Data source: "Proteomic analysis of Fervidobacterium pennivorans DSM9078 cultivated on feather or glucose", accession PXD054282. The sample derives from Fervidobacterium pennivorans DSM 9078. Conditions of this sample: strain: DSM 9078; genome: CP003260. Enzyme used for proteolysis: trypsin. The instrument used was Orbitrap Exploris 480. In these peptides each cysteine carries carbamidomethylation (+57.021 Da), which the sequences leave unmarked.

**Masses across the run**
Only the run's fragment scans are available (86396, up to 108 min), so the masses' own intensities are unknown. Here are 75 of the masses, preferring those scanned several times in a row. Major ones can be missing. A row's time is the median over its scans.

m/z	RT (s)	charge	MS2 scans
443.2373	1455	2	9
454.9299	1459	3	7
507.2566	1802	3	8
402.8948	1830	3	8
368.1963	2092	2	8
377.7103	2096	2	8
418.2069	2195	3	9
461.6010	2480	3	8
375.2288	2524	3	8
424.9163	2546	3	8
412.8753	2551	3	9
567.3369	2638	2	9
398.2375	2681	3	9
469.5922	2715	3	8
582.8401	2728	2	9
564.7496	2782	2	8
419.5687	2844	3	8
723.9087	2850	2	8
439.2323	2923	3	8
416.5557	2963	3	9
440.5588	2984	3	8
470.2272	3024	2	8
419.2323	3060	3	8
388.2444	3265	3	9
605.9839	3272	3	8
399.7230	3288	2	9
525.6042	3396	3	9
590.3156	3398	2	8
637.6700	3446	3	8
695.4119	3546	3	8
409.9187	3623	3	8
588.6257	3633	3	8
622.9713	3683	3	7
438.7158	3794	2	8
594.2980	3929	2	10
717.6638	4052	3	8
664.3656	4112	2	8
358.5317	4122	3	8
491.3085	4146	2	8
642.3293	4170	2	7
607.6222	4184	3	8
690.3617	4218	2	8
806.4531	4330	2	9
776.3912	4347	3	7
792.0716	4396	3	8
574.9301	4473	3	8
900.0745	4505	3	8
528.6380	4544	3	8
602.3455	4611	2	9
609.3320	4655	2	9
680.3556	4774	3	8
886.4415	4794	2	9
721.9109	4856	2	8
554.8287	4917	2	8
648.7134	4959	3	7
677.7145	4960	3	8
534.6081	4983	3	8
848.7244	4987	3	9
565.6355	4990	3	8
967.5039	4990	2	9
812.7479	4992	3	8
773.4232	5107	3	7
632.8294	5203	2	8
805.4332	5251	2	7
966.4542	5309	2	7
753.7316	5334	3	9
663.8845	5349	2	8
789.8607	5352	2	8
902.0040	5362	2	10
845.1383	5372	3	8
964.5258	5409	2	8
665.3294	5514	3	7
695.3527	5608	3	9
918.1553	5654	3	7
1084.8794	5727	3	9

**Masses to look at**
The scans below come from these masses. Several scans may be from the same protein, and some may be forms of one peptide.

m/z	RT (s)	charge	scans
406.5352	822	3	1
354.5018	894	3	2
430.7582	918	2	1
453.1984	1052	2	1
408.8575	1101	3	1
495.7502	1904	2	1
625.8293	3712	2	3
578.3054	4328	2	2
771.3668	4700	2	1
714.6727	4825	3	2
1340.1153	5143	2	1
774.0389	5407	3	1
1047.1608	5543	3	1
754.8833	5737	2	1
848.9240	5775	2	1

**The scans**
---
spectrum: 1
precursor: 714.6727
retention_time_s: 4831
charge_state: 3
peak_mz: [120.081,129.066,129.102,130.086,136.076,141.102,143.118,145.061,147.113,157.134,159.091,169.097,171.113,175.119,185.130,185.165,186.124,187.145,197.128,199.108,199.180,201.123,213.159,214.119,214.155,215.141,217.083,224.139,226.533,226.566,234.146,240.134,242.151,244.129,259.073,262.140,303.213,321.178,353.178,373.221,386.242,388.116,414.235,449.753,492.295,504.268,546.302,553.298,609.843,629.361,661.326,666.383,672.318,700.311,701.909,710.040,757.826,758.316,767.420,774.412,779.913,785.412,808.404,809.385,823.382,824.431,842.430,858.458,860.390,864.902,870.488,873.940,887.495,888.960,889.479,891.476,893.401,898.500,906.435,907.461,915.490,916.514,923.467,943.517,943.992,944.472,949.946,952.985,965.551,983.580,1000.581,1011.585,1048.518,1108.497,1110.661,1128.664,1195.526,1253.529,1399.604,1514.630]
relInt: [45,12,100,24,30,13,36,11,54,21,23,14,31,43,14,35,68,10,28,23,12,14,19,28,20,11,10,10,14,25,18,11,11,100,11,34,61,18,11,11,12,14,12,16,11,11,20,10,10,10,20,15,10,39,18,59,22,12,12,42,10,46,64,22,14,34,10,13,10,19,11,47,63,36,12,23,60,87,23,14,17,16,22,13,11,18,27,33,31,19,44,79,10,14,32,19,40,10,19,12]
Best match: SGVLGLTDGFSSDMRDIEDK
Assignment confidence: 99%
Assigned peaks:
120.08,imm. F
129.10,y1-H2O
130.09,y1-NH3
145.06,b2
147.11,y1
244.13,b3
262.14,y2
386.24,a5
414.24,b5
504.27,y4
700.31,y12²⁺
757.83,y13²⁺
893.40,y16²⁺
906.44,y7
949.95,y17²⁺
1108.50,y9
1195.53,y10
1399.60,y12
1514.63,y13

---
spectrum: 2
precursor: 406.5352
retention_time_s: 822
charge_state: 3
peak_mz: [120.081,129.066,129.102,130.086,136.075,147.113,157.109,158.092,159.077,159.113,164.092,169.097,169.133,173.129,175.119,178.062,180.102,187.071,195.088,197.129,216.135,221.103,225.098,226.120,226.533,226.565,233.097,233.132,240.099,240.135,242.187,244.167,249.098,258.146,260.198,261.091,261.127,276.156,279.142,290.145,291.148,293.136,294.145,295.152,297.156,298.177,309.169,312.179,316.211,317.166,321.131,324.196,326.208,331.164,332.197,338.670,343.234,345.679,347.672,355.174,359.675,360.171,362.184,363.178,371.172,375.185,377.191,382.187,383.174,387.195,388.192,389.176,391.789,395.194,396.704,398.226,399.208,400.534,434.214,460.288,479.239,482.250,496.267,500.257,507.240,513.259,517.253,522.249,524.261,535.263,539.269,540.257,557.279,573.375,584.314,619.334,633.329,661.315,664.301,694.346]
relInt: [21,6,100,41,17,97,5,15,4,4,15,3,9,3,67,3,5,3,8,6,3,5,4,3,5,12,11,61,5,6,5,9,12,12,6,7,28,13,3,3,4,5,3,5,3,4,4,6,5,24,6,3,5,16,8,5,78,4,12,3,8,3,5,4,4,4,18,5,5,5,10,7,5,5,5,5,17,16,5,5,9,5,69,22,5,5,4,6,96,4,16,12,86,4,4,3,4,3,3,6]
Best match: RYGFHGTSHR
Assignment confidence: 99%
Assigned peaks:
120.08,imm. F
136.08,imm. Y
157.11,y1-H2O
158.09,y1-NH3
175.12,y1
279.14,y5²⁺
295.15,y2-NH3
312.18,y2
331.16,b5²⁺
338.67,y6-H2O²⁺
347.67,y6²⁺
359.68,b6²⁺
360.17,b3-NH3
377.19,b3
382.19,y3-NH3
399.21,y3
400.53,precursor-H2O³⁺
482.25,y4-H2O
496.27,a4
500.26,y4
507.24,b4-NH3
522.25,b9²⁺
524.26,b4
539.27,y5-H2O
540.26,y5-NH3
557.28,y5
633.33,a5
661.32,b5
694.35,y6

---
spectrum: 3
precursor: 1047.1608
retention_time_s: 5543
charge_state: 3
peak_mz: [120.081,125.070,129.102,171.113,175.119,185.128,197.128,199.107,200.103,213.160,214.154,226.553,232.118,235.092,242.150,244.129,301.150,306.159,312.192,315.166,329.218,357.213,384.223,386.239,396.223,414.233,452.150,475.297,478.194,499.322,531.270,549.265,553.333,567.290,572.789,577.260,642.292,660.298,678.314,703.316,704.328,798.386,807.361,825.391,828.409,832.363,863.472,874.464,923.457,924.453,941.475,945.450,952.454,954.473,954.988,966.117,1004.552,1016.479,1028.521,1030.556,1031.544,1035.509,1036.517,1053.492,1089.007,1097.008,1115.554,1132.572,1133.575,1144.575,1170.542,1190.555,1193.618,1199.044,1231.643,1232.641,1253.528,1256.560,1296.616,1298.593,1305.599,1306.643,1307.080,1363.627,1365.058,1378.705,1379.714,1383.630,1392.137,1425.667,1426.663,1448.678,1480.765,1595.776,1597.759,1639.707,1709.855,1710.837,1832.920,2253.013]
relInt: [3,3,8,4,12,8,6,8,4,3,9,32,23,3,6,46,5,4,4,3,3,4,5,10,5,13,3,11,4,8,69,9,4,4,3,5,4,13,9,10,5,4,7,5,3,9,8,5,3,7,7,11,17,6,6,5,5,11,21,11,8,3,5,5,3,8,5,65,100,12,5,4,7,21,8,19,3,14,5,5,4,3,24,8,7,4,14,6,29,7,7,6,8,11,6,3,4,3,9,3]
Against scan 1, this peptide measures about 997.46 Da heavier. Shared peaks include scan 1's b3 and b5. Shifted by that mass, divided by the ion's charge: scan 1's y1 to 1144.58 (y10 here), y12²⁺ to 1199.04 (y21²⁺ here), y13²⁺ to 1256.56 (y22²⁺ here), y16²⁺ to 1392.14 (y25²⁺ here), y17²⁺ to 1448.68 (y26²⁺ here).
Best match: SGVLGLTDGFSSDMRDIEDKALEGDPVCR
Assignment confidence: 99%
Assigned peaks:
120.08,imm. F
175.12,y1
244.13,b3
315.17,DKA internal
329.22,a4
357.21,b4
386.24,a5
396.22,b5-H2O
414.23,b5
531.27,y4
572.79,y10²⁺
703.32,y6
832.36,y7
945.45,y8
952.45,y16²⁺
966.12,y26³⁺
1016.48,y9
1053.49,y18²⁺
1089.01,b21-H2O²⁺
1097.01,y19²⁺
1144.58,y10
1170.54,y20²⁺
1199.04,y21²⁺
1256.56,y22²⁺
1307.08,y23²⁺
1363.63,y24²⁺
1383.63,y25-NH3²⁺
1392.14,y25²⁺
1448.68,y26²⁺

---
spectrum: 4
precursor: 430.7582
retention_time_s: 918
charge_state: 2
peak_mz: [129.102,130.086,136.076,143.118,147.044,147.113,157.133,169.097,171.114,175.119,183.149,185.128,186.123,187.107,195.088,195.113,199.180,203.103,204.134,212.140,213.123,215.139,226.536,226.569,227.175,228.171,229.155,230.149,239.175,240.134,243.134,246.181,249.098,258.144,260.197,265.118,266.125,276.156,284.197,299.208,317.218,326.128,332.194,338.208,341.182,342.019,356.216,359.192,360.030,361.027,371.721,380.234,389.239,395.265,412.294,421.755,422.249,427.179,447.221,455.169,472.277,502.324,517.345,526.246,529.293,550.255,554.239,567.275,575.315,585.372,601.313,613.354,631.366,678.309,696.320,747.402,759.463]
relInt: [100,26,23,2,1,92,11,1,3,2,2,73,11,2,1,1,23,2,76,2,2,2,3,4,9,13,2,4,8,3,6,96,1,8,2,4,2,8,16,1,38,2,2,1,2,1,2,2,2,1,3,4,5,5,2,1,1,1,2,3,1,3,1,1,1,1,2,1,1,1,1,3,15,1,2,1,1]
Best match: TKEIIEK
Assignment confidence: 95%
Assigned peaks:
129.10,y1-H2O
130.09,y1-NH3
147.11,y1
212.14,b2-H2O
213.12,b2-NH3
230.15,b2
258.14,y2-H2O
276.16,y2
338.21,EII-H2O internal
341.18,b3-H2O
356.22,EII internal
359.19,b3
371.72,y6-NH3²⁺
380.23,y6²⁺
389.24,y3
421.76,precursor-H2O²⁺
422.25,precursor-NH3²⁺
472.28,b4
502.32,y4
613.35,y5-H2O
631.37,y5
759.46,y6
Looks chimeric with: HGMEVYKDGQK [z=3] - b2 195.09, b3 326.13, y3 332.19, y4 447.22, b4 455.17, b5 554.24, y5 575.32

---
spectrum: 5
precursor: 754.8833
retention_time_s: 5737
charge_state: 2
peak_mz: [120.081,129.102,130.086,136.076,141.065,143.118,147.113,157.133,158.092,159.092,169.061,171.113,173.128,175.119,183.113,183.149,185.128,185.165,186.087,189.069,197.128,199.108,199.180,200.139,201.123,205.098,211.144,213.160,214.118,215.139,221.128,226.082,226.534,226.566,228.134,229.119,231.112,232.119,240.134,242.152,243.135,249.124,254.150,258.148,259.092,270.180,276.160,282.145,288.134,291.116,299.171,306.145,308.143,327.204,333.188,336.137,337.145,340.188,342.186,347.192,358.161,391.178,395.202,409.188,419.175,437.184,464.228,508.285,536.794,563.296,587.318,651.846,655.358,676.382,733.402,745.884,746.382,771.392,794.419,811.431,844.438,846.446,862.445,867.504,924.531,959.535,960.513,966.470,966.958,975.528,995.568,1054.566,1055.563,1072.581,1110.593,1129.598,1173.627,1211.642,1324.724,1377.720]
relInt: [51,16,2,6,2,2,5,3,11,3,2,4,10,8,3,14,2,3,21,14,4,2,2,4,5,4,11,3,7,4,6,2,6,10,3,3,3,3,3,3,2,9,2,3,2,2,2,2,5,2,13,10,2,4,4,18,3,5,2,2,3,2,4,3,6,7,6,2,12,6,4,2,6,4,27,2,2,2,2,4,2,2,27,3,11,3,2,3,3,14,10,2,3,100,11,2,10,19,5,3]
Best match: MGFTPLEGLVMGTR
Assignment confidence: 99%
Assigned peaks:
120.08,imm. F
143.12,GL-CO internal
158.09,y1-NH3
171.11,GL internal
175.12,y1
183.15,PL-CO internal
185.17,LV-CO internal
189.07,b2
199.11,TP internal
205.10,GF internal
211.14,PL internal
213.16,LV internal
215.14,LE-CO internal
221.13,FT-CO internal
231.11,FT-H2O internal
243.14,LE internal
249.12,FT internal
270.18,GLV internal
288.13,GFT-H2O internal
306.15,GFT internal
308.14,a3
333.19,y3
336.14,b3
340.19,PLE internal
409.19,a4
419.18,b4-H2O
437.18,b4
464.23,y4
536.79,y10²⁺
563.30,y5
587.32,y11²⁺
651.85,y12-H2O²⁺
676.38,y6
733.40,y7
745.88,precursor-H2O²⁺
746.38,precursor-H2O²⁺ iso1
844.44,y8-H2O
862.45,y8
975.53,y9
1054.57,y10-H2O
1055.56,y10-NH3
1072.58,y10
1173.63,y11
1377.72,y13

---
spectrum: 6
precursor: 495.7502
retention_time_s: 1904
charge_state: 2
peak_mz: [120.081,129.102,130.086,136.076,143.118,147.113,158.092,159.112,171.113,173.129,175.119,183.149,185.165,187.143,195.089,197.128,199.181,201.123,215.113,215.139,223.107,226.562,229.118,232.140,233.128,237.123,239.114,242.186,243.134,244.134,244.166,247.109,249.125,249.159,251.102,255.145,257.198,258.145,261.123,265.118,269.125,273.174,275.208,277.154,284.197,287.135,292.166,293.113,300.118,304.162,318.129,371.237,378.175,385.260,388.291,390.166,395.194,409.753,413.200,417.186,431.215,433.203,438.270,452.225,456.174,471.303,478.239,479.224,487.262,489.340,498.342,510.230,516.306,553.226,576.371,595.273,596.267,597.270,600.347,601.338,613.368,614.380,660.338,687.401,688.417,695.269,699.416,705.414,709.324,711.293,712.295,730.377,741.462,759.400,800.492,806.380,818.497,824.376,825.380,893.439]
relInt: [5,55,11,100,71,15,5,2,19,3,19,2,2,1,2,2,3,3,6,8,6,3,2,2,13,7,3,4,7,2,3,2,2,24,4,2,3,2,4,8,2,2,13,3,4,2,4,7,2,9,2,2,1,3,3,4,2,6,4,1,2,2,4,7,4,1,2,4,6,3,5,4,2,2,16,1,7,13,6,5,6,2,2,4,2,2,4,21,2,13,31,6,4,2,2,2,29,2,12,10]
Best match: PYEYYKK
Assignment confidence: 90%
Assigned peaks:
129.10,y1-H2O
130.09,y1-NH3
136.08,imm. Y
147.11,y1
233.13,a2
257.20,y2-H2O
261.12,b2
275.21,y2
390.17,b3
438.27,y3
456.17,YEY internal
553.23,b4
601.34,y4
730.38,y5
893.44,y6

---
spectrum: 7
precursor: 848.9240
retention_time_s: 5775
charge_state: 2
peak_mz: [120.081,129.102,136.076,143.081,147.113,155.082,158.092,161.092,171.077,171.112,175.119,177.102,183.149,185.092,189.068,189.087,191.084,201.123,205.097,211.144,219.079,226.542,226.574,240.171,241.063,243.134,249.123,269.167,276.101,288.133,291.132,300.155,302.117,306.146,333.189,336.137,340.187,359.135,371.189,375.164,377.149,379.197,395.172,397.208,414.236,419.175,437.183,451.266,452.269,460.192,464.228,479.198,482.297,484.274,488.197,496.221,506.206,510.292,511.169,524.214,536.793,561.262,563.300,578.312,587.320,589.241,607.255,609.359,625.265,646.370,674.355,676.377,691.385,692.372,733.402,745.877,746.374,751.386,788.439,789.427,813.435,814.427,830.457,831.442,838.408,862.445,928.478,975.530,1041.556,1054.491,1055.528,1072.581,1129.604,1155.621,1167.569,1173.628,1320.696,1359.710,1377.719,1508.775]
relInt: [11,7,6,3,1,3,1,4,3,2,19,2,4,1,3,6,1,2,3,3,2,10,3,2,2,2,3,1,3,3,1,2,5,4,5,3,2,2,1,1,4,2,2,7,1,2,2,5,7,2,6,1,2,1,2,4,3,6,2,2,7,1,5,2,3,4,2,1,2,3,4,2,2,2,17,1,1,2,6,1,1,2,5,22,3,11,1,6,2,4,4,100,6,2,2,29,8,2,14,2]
Relative to scan 5, this peptide measures about 188.08 Da heavier. Recurring here: that scan's y7, y8, y9, y10, y10²⁺, y11, y11²⁺ and y13. Shifted by that mass: that scan's b2 to 377.15 (b4 here), b3 to 524.21 (b5 here), b4 to 625.27 (b6 here).
Best match: TSMGFTPLEGLVMGTR
Assignment confidence: 99%
Assigned peaks:
120.08,imm. F
158.09,y1-NH3
161.09,a2
171.08,b2-H2O
171.11,GL internal
175.12,y1
177.10,GF-CO internal
183.15,PL-CO internal
189.07,MG internal
189.09,b2
191.08,SM-CO internal
205.10,GF internal
211.14,PL internal
219.08,SM internal
243.13,LE internal
249.12,FT internal
276.10,SMG internal
288.13,GFT-H2O internal
300.16,LEG internal
302.12,b3-H2O
306.15,GFT internal
333.19,y3
336.14,MGF internal
340.19,PLE internal
359.14,b4-H2O
377.15,b4
397.21,PLEG internal
437.18,MGFT internal
464.23,y4
496.22,a5
506.21,b5-H2O
510.29,PLEGL internal
524.21,b5
536.79,y10²⁺
563.30,y5
578.31,y11-H2O²⁺
587.32,y11²⁺
607.26,b6-H2O
609.36,PLEGLV internal
625.27,b6
676.38,y6
733.40,y7
745.88,y14-H2O²⁺
746.37,y14-NH3²⁺
862.45,y8
975.53,y9
1072.58,y10
1155.62,y11-H2O
1173.63,y11
1320.70,y12
1359.71,y13-H2O
1377.72,y13

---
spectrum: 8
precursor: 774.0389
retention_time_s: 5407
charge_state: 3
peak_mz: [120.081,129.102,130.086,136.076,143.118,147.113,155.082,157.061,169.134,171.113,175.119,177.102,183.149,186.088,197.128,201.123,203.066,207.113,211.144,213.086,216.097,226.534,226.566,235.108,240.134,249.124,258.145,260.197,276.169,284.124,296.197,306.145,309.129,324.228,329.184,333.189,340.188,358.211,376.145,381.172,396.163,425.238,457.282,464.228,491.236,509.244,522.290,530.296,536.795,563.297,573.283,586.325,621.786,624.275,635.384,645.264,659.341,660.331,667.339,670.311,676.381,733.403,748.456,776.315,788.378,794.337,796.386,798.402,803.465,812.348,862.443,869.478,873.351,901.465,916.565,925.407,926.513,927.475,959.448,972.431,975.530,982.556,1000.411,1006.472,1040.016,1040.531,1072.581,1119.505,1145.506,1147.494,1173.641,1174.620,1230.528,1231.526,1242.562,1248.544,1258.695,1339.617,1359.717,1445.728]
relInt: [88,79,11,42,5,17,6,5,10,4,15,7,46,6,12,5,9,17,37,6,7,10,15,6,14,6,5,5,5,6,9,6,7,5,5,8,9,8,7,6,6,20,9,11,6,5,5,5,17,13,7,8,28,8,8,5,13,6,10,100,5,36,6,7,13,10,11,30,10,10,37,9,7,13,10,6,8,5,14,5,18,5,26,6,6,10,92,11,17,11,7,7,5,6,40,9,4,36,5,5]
Against scan 7, the neutral mass is about 623.26 Da heavier. Recurring here: that scan's y5, y6, y7, y8, y9, y10, y10²⁺ and y11. Moved by the same mass: that scan's b2 to 812.35 (b8 here), b4 to 1000.41 (b10 here), b5 to 1147.49 (b11 here), b6 to 1248.54 (b12 here).
Best match: NGHSIDTSMGFTPLEGLVMGTR
Assignment confidence: 99%
Assigned peaks:
120.08,imm. F
175.12,y1
276.17,y2
306.15,GFT internal
309.13,b3
333.19,y3
340.19,PLE internal
396.16,b4
464.23,y4
491.24,b5-H2O
509.24,b5
536.80,y10²⁺
563.30,y5
624.28,b6
676.38,y6
733.40,y7
794.34,b8-H2O
798.40,y15²⁺
812.35,b8
862.44,y8
975.53,y9
1000.41,b10
1072.58,y10
1147.49,b11
1173.64,y11
1230.53,b12-H2O
1231.53,b12-H2O iso1
1248.54,b12
1359.72,y13-H2O

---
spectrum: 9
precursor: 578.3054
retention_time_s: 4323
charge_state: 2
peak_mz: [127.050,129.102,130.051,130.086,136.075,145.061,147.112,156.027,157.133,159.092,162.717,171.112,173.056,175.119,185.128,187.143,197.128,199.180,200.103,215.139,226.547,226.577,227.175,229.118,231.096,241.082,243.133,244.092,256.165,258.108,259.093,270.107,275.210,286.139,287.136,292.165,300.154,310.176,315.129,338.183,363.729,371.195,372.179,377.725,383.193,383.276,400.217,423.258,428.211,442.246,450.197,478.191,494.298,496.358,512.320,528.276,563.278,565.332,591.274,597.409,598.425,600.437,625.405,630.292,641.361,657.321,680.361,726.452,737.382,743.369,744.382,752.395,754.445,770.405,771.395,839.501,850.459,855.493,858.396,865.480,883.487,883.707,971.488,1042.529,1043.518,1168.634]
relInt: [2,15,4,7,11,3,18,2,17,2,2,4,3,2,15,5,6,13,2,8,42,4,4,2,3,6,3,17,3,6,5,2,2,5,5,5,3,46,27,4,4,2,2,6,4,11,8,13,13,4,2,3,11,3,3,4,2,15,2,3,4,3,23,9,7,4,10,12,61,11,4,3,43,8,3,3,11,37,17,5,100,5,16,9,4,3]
Best match: LALDIYEYR
Assignment confidence: 90%
Assigned peaks:
136.08,imm. Y
157.13,a2
175.12,y1
185.13,b2
338.18,y2
450.20,y3-NH3
630.29,y4
743.37,y5
858.40,y6
971.49,y7
1042.53,y8
Looks chimeric with: LLRIEEELGDAAIYK [z=3] - y1 147.11, b2 227.18, y2 310.18, b3 383.28, y3 423.26, y4 494.30, b4 496.36, y5 565.33, b5 625.41, y6 680.36, y7 737.38, b6 754.45, b7 883.49

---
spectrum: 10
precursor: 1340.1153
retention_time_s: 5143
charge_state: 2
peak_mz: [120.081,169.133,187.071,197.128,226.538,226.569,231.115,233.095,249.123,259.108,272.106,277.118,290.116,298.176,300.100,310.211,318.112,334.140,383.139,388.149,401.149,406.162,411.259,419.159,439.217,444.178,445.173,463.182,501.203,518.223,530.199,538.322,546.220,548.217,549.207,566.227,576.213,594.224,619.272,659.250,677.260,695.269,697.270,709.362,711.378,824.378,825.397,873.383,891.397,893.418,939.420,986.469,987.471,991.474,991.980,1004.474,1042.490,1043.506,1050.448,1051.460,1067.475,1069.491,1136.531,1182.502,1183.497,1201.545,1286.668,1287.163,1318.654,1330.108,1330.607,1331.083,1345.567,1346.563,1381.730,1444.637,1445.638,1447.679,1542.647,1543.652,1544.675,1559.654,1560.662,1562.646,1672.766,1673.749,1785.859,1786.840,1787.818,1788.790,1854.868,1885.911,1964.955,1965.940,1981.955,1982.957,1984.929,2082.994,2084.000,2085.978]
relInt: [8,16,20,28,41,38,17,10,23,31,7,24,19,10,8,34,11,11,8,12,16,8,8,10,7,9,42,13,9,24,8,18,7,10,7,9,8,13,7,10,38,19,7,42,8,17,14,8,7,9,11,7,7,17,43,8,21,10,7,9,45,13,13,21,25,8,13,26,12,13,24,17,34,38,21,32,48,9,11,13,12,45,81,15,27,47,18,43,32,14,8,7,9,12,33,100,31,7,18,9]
Best match: no reliable match

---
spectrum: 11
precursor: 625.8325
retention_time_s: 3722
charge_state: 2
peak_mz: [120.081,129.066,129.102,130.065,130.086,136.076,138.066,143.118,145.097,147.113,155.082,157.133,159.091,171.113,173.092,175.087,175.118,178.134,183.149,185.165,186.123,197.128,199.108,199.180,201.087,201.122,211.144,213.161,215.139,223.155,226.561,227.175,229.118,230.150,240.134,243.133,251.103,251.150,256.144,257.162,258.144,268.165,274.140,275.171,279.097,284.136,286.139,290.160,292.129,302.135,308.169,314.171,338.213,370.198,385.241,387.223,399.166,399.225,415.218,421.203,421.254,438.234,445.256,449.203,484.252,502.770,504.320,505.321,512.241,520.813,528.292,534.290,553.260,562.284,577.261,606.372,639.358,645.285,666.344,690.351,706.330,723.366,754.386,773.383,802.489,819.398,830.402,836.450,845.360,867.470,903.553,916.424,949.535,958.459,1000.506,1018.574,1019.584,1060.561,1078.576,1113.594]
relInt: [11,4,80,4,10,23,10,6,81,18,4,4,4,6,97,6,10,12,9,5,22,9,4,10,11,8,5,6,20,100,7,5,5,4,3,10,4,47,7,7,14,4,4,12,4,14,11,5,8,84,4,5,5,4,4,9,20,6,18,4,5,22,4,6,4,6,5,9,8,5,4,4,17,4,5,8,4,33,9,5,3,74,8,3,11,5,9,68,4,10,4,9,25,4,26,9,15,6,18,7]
Best match: TAEILGLDYQK
Assignment confidence: 99%
Assigned peaks:
129.10,y1-H2O
130.09,y1-NH3
136.08,imm. Y
143.12,LG-CO internal
145.10,a2
147.11,y1
155.08,b2-H2O
171.11,LG internal
173.09,b2
199.18,IL-CO internal
201.09,AE internal
201.12,LD-CO internal
215.14,EI-CO internal
227.18,IL internal
229.12,LD internal
243.13,EI internal
251.10,DY-CO internal
257.16,y2-H2O
258.14,y2-NH3
274.14,a3
275.17,y2
279.10,DY internal
286.14,GLD internal
292.13,YQ internal
302.14,b3
314.17,AEI internal
387.22,a4
399.23,LGLD internal
415.22,b4
421.20,y3-NH3
438.23,y3
449.20,GLDY internal
553.26,y4
666.34,y5
723.37,y6
836.45,y7
949.54,y8
1060.56,y9-H2O
1078.58,y9

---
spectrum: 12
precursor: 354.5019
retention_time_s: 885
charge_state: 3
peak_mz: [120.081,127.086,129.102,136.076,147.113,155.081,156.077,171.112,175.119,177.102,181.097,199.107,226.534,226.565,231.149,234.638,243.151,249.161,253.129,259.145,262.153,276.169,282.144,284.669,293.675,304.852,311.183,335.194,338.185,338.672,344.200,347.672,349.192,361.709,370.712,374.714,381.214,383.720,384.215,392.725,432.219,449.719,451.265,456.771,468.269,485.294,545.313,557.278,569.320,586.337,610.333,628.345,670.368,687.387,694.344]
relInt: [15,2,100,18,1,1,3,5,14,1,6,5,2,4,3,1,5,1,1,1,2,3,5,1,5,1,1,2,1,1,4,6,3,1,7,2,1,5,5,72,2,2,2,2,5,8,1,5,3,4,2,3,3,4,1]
Against scan 2, the neutral mass is about 156.10 Da lighter. The peaks in common include that scan's y1, y5, y6 and y6²⁺.
Best match: YGFHGTSHR
Assignment confidence: 95%
Assigned peaks:
120.08,imm. F
136.08,imm. Y
175.12,y1
338.67,y6-H2O²⁺
347.67,y6²⁺
449.72,y8²⁺
557.28,y5
694.34,y6

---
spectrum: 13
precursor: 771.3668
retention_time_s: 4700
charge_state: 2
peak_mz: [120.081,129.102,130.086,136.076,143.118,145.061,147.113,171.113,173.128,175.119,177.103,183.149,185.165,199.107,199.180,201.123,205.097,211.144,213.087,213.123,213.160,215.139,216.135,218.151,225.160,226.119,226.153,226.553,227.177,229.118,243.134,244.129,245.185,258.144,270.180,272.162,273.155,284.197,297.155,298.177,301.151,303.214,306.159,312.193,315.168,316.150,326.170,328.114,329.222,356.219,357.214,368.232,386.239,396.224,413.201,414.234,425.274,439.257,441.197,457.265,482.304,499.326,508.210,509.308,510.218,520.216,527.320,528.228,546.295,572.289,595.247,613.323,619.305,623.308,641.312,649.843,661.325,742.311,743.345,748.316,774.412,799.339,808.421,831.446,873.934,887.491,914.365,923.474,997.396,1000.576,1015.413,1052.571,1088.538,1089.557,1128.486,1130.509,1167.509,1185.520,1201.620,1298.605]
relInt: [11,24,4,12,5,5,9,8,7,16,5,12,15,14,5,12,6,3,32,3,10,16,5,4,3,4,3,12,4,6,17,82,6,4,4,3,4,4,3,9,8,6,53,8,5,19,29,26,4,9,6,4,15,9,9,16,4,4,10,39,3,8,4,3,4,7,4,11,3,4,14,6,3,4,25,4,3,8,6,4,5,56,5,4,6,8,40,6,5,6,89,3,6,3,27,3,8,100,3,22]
Compared with scan 1, the neutral mass is about 600.28 Da lighter. Shared peaks include scan 1's b2, b3 and b5. Shifted by that mass: that scan's y7 to 306.16 (y2 here), y10 to 595.25 (y5 here), y12 to 799.34 (y7 here), y13 to 914.37 (y8 here).
Best match: SGVLGLTDGFSSDMR
Assignment confidence: 99%
Assigned peaks:
120.08,imm. F
143.12,LG-CO internal
145.06,b2
171.11,LG internal
175.12,y1
177.10,GF-CO internal
185.17,VL-CO internal
205.10,GF internal
213.16,VL internal
215.14,LT internal
216.14,a3
226.12,b3-H2O
244.13,b3
270.18,GVL internal
272.16,GLT internal
284.20,LGL internal
306.16,y2
357.21,b4
386.24,a5
396.22,b5-H2O
414.23,b5
499.33,a6
509.31,b6-H2O
527.32,b6
595.25,y5
742.31,y6
799.34,y7
914.37,y8
997.40,y9-H2O
1015.41,y9
1128.49,y10
1167.51,y11-H2O
1185.52,y11
1298.61,y12

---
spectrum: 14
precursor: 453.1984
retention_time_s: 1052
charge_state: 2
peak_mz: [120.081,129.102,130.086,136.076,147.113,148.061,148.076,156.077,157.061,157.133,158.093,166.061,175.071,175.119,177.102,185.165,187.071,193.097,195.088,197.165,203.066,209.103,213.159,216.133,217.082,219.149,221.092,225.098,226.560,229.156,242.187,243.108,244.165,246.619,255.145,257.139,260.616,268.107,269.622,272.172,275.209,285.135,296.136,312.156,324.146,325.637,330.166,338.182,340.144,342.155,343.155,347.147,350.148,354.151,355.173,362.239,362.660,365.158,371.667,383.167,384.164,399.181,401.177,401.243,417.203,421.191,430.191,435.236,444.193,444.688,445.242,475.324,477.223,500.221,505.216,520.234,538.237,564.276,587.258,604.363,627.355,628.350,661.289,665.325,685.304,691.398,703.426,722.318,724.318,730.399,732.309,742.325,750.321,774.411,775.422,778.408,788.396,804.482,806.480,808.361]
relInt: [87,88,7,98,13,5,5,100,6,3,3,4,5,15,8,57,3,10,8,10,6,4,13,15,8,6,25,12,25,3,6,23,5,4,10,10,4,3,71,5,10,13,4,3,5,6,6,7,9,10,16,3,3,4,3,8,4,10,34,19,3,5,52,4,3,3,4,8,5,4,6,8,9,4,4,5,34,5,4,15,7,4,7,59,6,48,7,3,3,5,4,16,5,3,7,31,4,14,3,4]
Relative to scan 12, this peptide measures about 156.10 Da lighter. Moved by the same mass, divided by the ion's charge: scan 12's y5 to 401.18 (y4 here), y6 to 538.24 (y5 here), y6²⁺ to 269.62 (y5²⁺ here), y8²⁺ to 371.67 (y7²⁺ here).
Best match: YGFHGTSH
Assignment confidence: 99%
Assigned peaks:
120.08,imm. F
136.08,imm. Y
156.08,y1
193.10,a2
195.09,HG internal
221.09,b2
225.10,y2-H2O
243.11,y2
257.14,FH-CO internal
260.62,y5-H2O²⁺
269.62,y5²⁺
285.14,FH internal
296.14,HGT internal
342.16,GFH internal
343.16,y6²⁺
350.15,b3-H2O
362.66,y7-H2O²⁺
371.67,y7²⁺
383.17,y4-H2O
401.18,y4
444.19,precursor-H2O²⁺
444.69,precursor-NH3²⁺
477.22,a4
505.22,b4
538.24,y5
685.30,y6
724.32,y7-H2O
732.31,b7-H2O
742.33,y7
750.32,b7

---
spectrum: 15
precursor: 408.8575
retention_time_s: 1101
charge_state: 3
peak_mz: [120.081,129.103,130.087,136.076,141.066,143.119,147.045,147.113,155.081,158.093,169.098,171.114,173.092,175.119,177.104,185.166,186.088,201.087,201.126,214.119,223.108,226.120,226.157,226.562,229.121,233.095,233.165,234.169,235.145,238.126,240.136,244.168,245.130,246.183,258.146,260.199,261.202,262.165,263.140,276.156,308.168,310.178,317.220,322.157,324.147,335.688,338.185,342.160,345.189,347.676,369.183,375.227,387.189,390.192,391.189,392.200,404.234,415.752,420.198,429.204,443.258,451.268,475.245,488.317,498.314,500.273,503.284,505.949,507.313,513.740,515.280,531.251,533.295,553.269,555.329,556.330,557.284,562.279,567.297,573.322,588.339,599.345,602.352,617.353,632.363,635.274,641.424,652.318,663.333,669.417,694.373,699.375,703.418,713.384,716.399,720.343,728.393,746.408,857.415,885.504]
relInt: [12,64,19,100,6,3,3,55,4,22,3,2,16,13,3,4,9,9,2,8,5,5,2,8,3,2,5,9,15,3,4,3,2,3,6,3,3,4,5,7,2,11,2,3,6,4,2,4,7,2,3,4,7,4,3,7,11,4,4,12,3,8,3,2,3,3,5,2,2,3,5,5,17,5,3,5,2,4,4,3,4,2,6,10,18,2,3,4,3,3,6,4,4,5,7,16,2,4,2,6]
Compared with scan 12, this peptide measures about 163.07 Da heavier. Moved by the same mass, divided by the ion's charge: that scan's y1 to 338.19 (y2 here), y5 to 720.34 (y6 here), y6 to 857.42 (y7 here), y6²⁺ to 429.20 (y7²⁺ here), y8²⁺ to 531.25 (y9²⁺ here).
Best match: YGFHGTSHRY
Assignment confidence: 75%
Close rivals: none of these, probability 25%
Assigned peaks:
120.08,imm. F
136.08,imm. Y
238.13,y3²⁺
338.19,y2
342.16,GFH internal
420.20,y7-H2O²⁺
429.20,y7²⁺
475.25,y3
513.74,b9-NH3²⁺
531.25,y9²⁺
562.28,y4
663.33,y5
720.34,y6
857.42,y7

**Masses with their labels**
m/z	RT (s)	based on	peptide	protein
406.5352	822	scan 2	RYGFHGTSHR	ackA
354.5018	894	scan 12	YGFHGTSHR	ackA
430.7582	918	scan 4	TKEIIEK	ackA
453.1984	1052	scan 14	YGFHGTSH	ackA
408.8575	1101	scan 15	YGFHGTSHRY (uncertain)	ackA, if the peptide is right
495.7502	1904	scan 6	PYEYYKK	ackA
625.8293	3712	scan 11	TAEILGLDYQK	ackA
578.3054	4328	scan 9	LALDIYEYR	ackA
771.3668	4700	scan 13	SGVLGLTDGFSSDMR	ackA
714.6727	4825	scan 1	SGVLGLTDGFSSDMRDIEDK	ackA
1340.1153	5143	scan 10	unassigned	-
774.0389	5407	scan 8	NGHSIDTSMGFTPLEGLVMGTR	ackA
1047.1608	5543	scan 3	SGVLGLTDGFSSDMRDIEDKALEGDPVCR	ackA
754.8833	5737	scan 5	MGFTPLEGLVMGTR	ackA
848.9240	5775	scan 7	TSMGFTPLEGLVMGTR	ackA

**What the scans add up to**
- Scans 1, 2, 3, 4, 5, 6, 7, 8, 9, 11, 12, 13 and 14: 13 peptides of Acetate kinase (ackA, H9UAT5). These scans cover residues 164-170, 175-184, 190-200, 219-240, 271-308 and 393-399 of its 406 residues. Scan 15 may belong here too.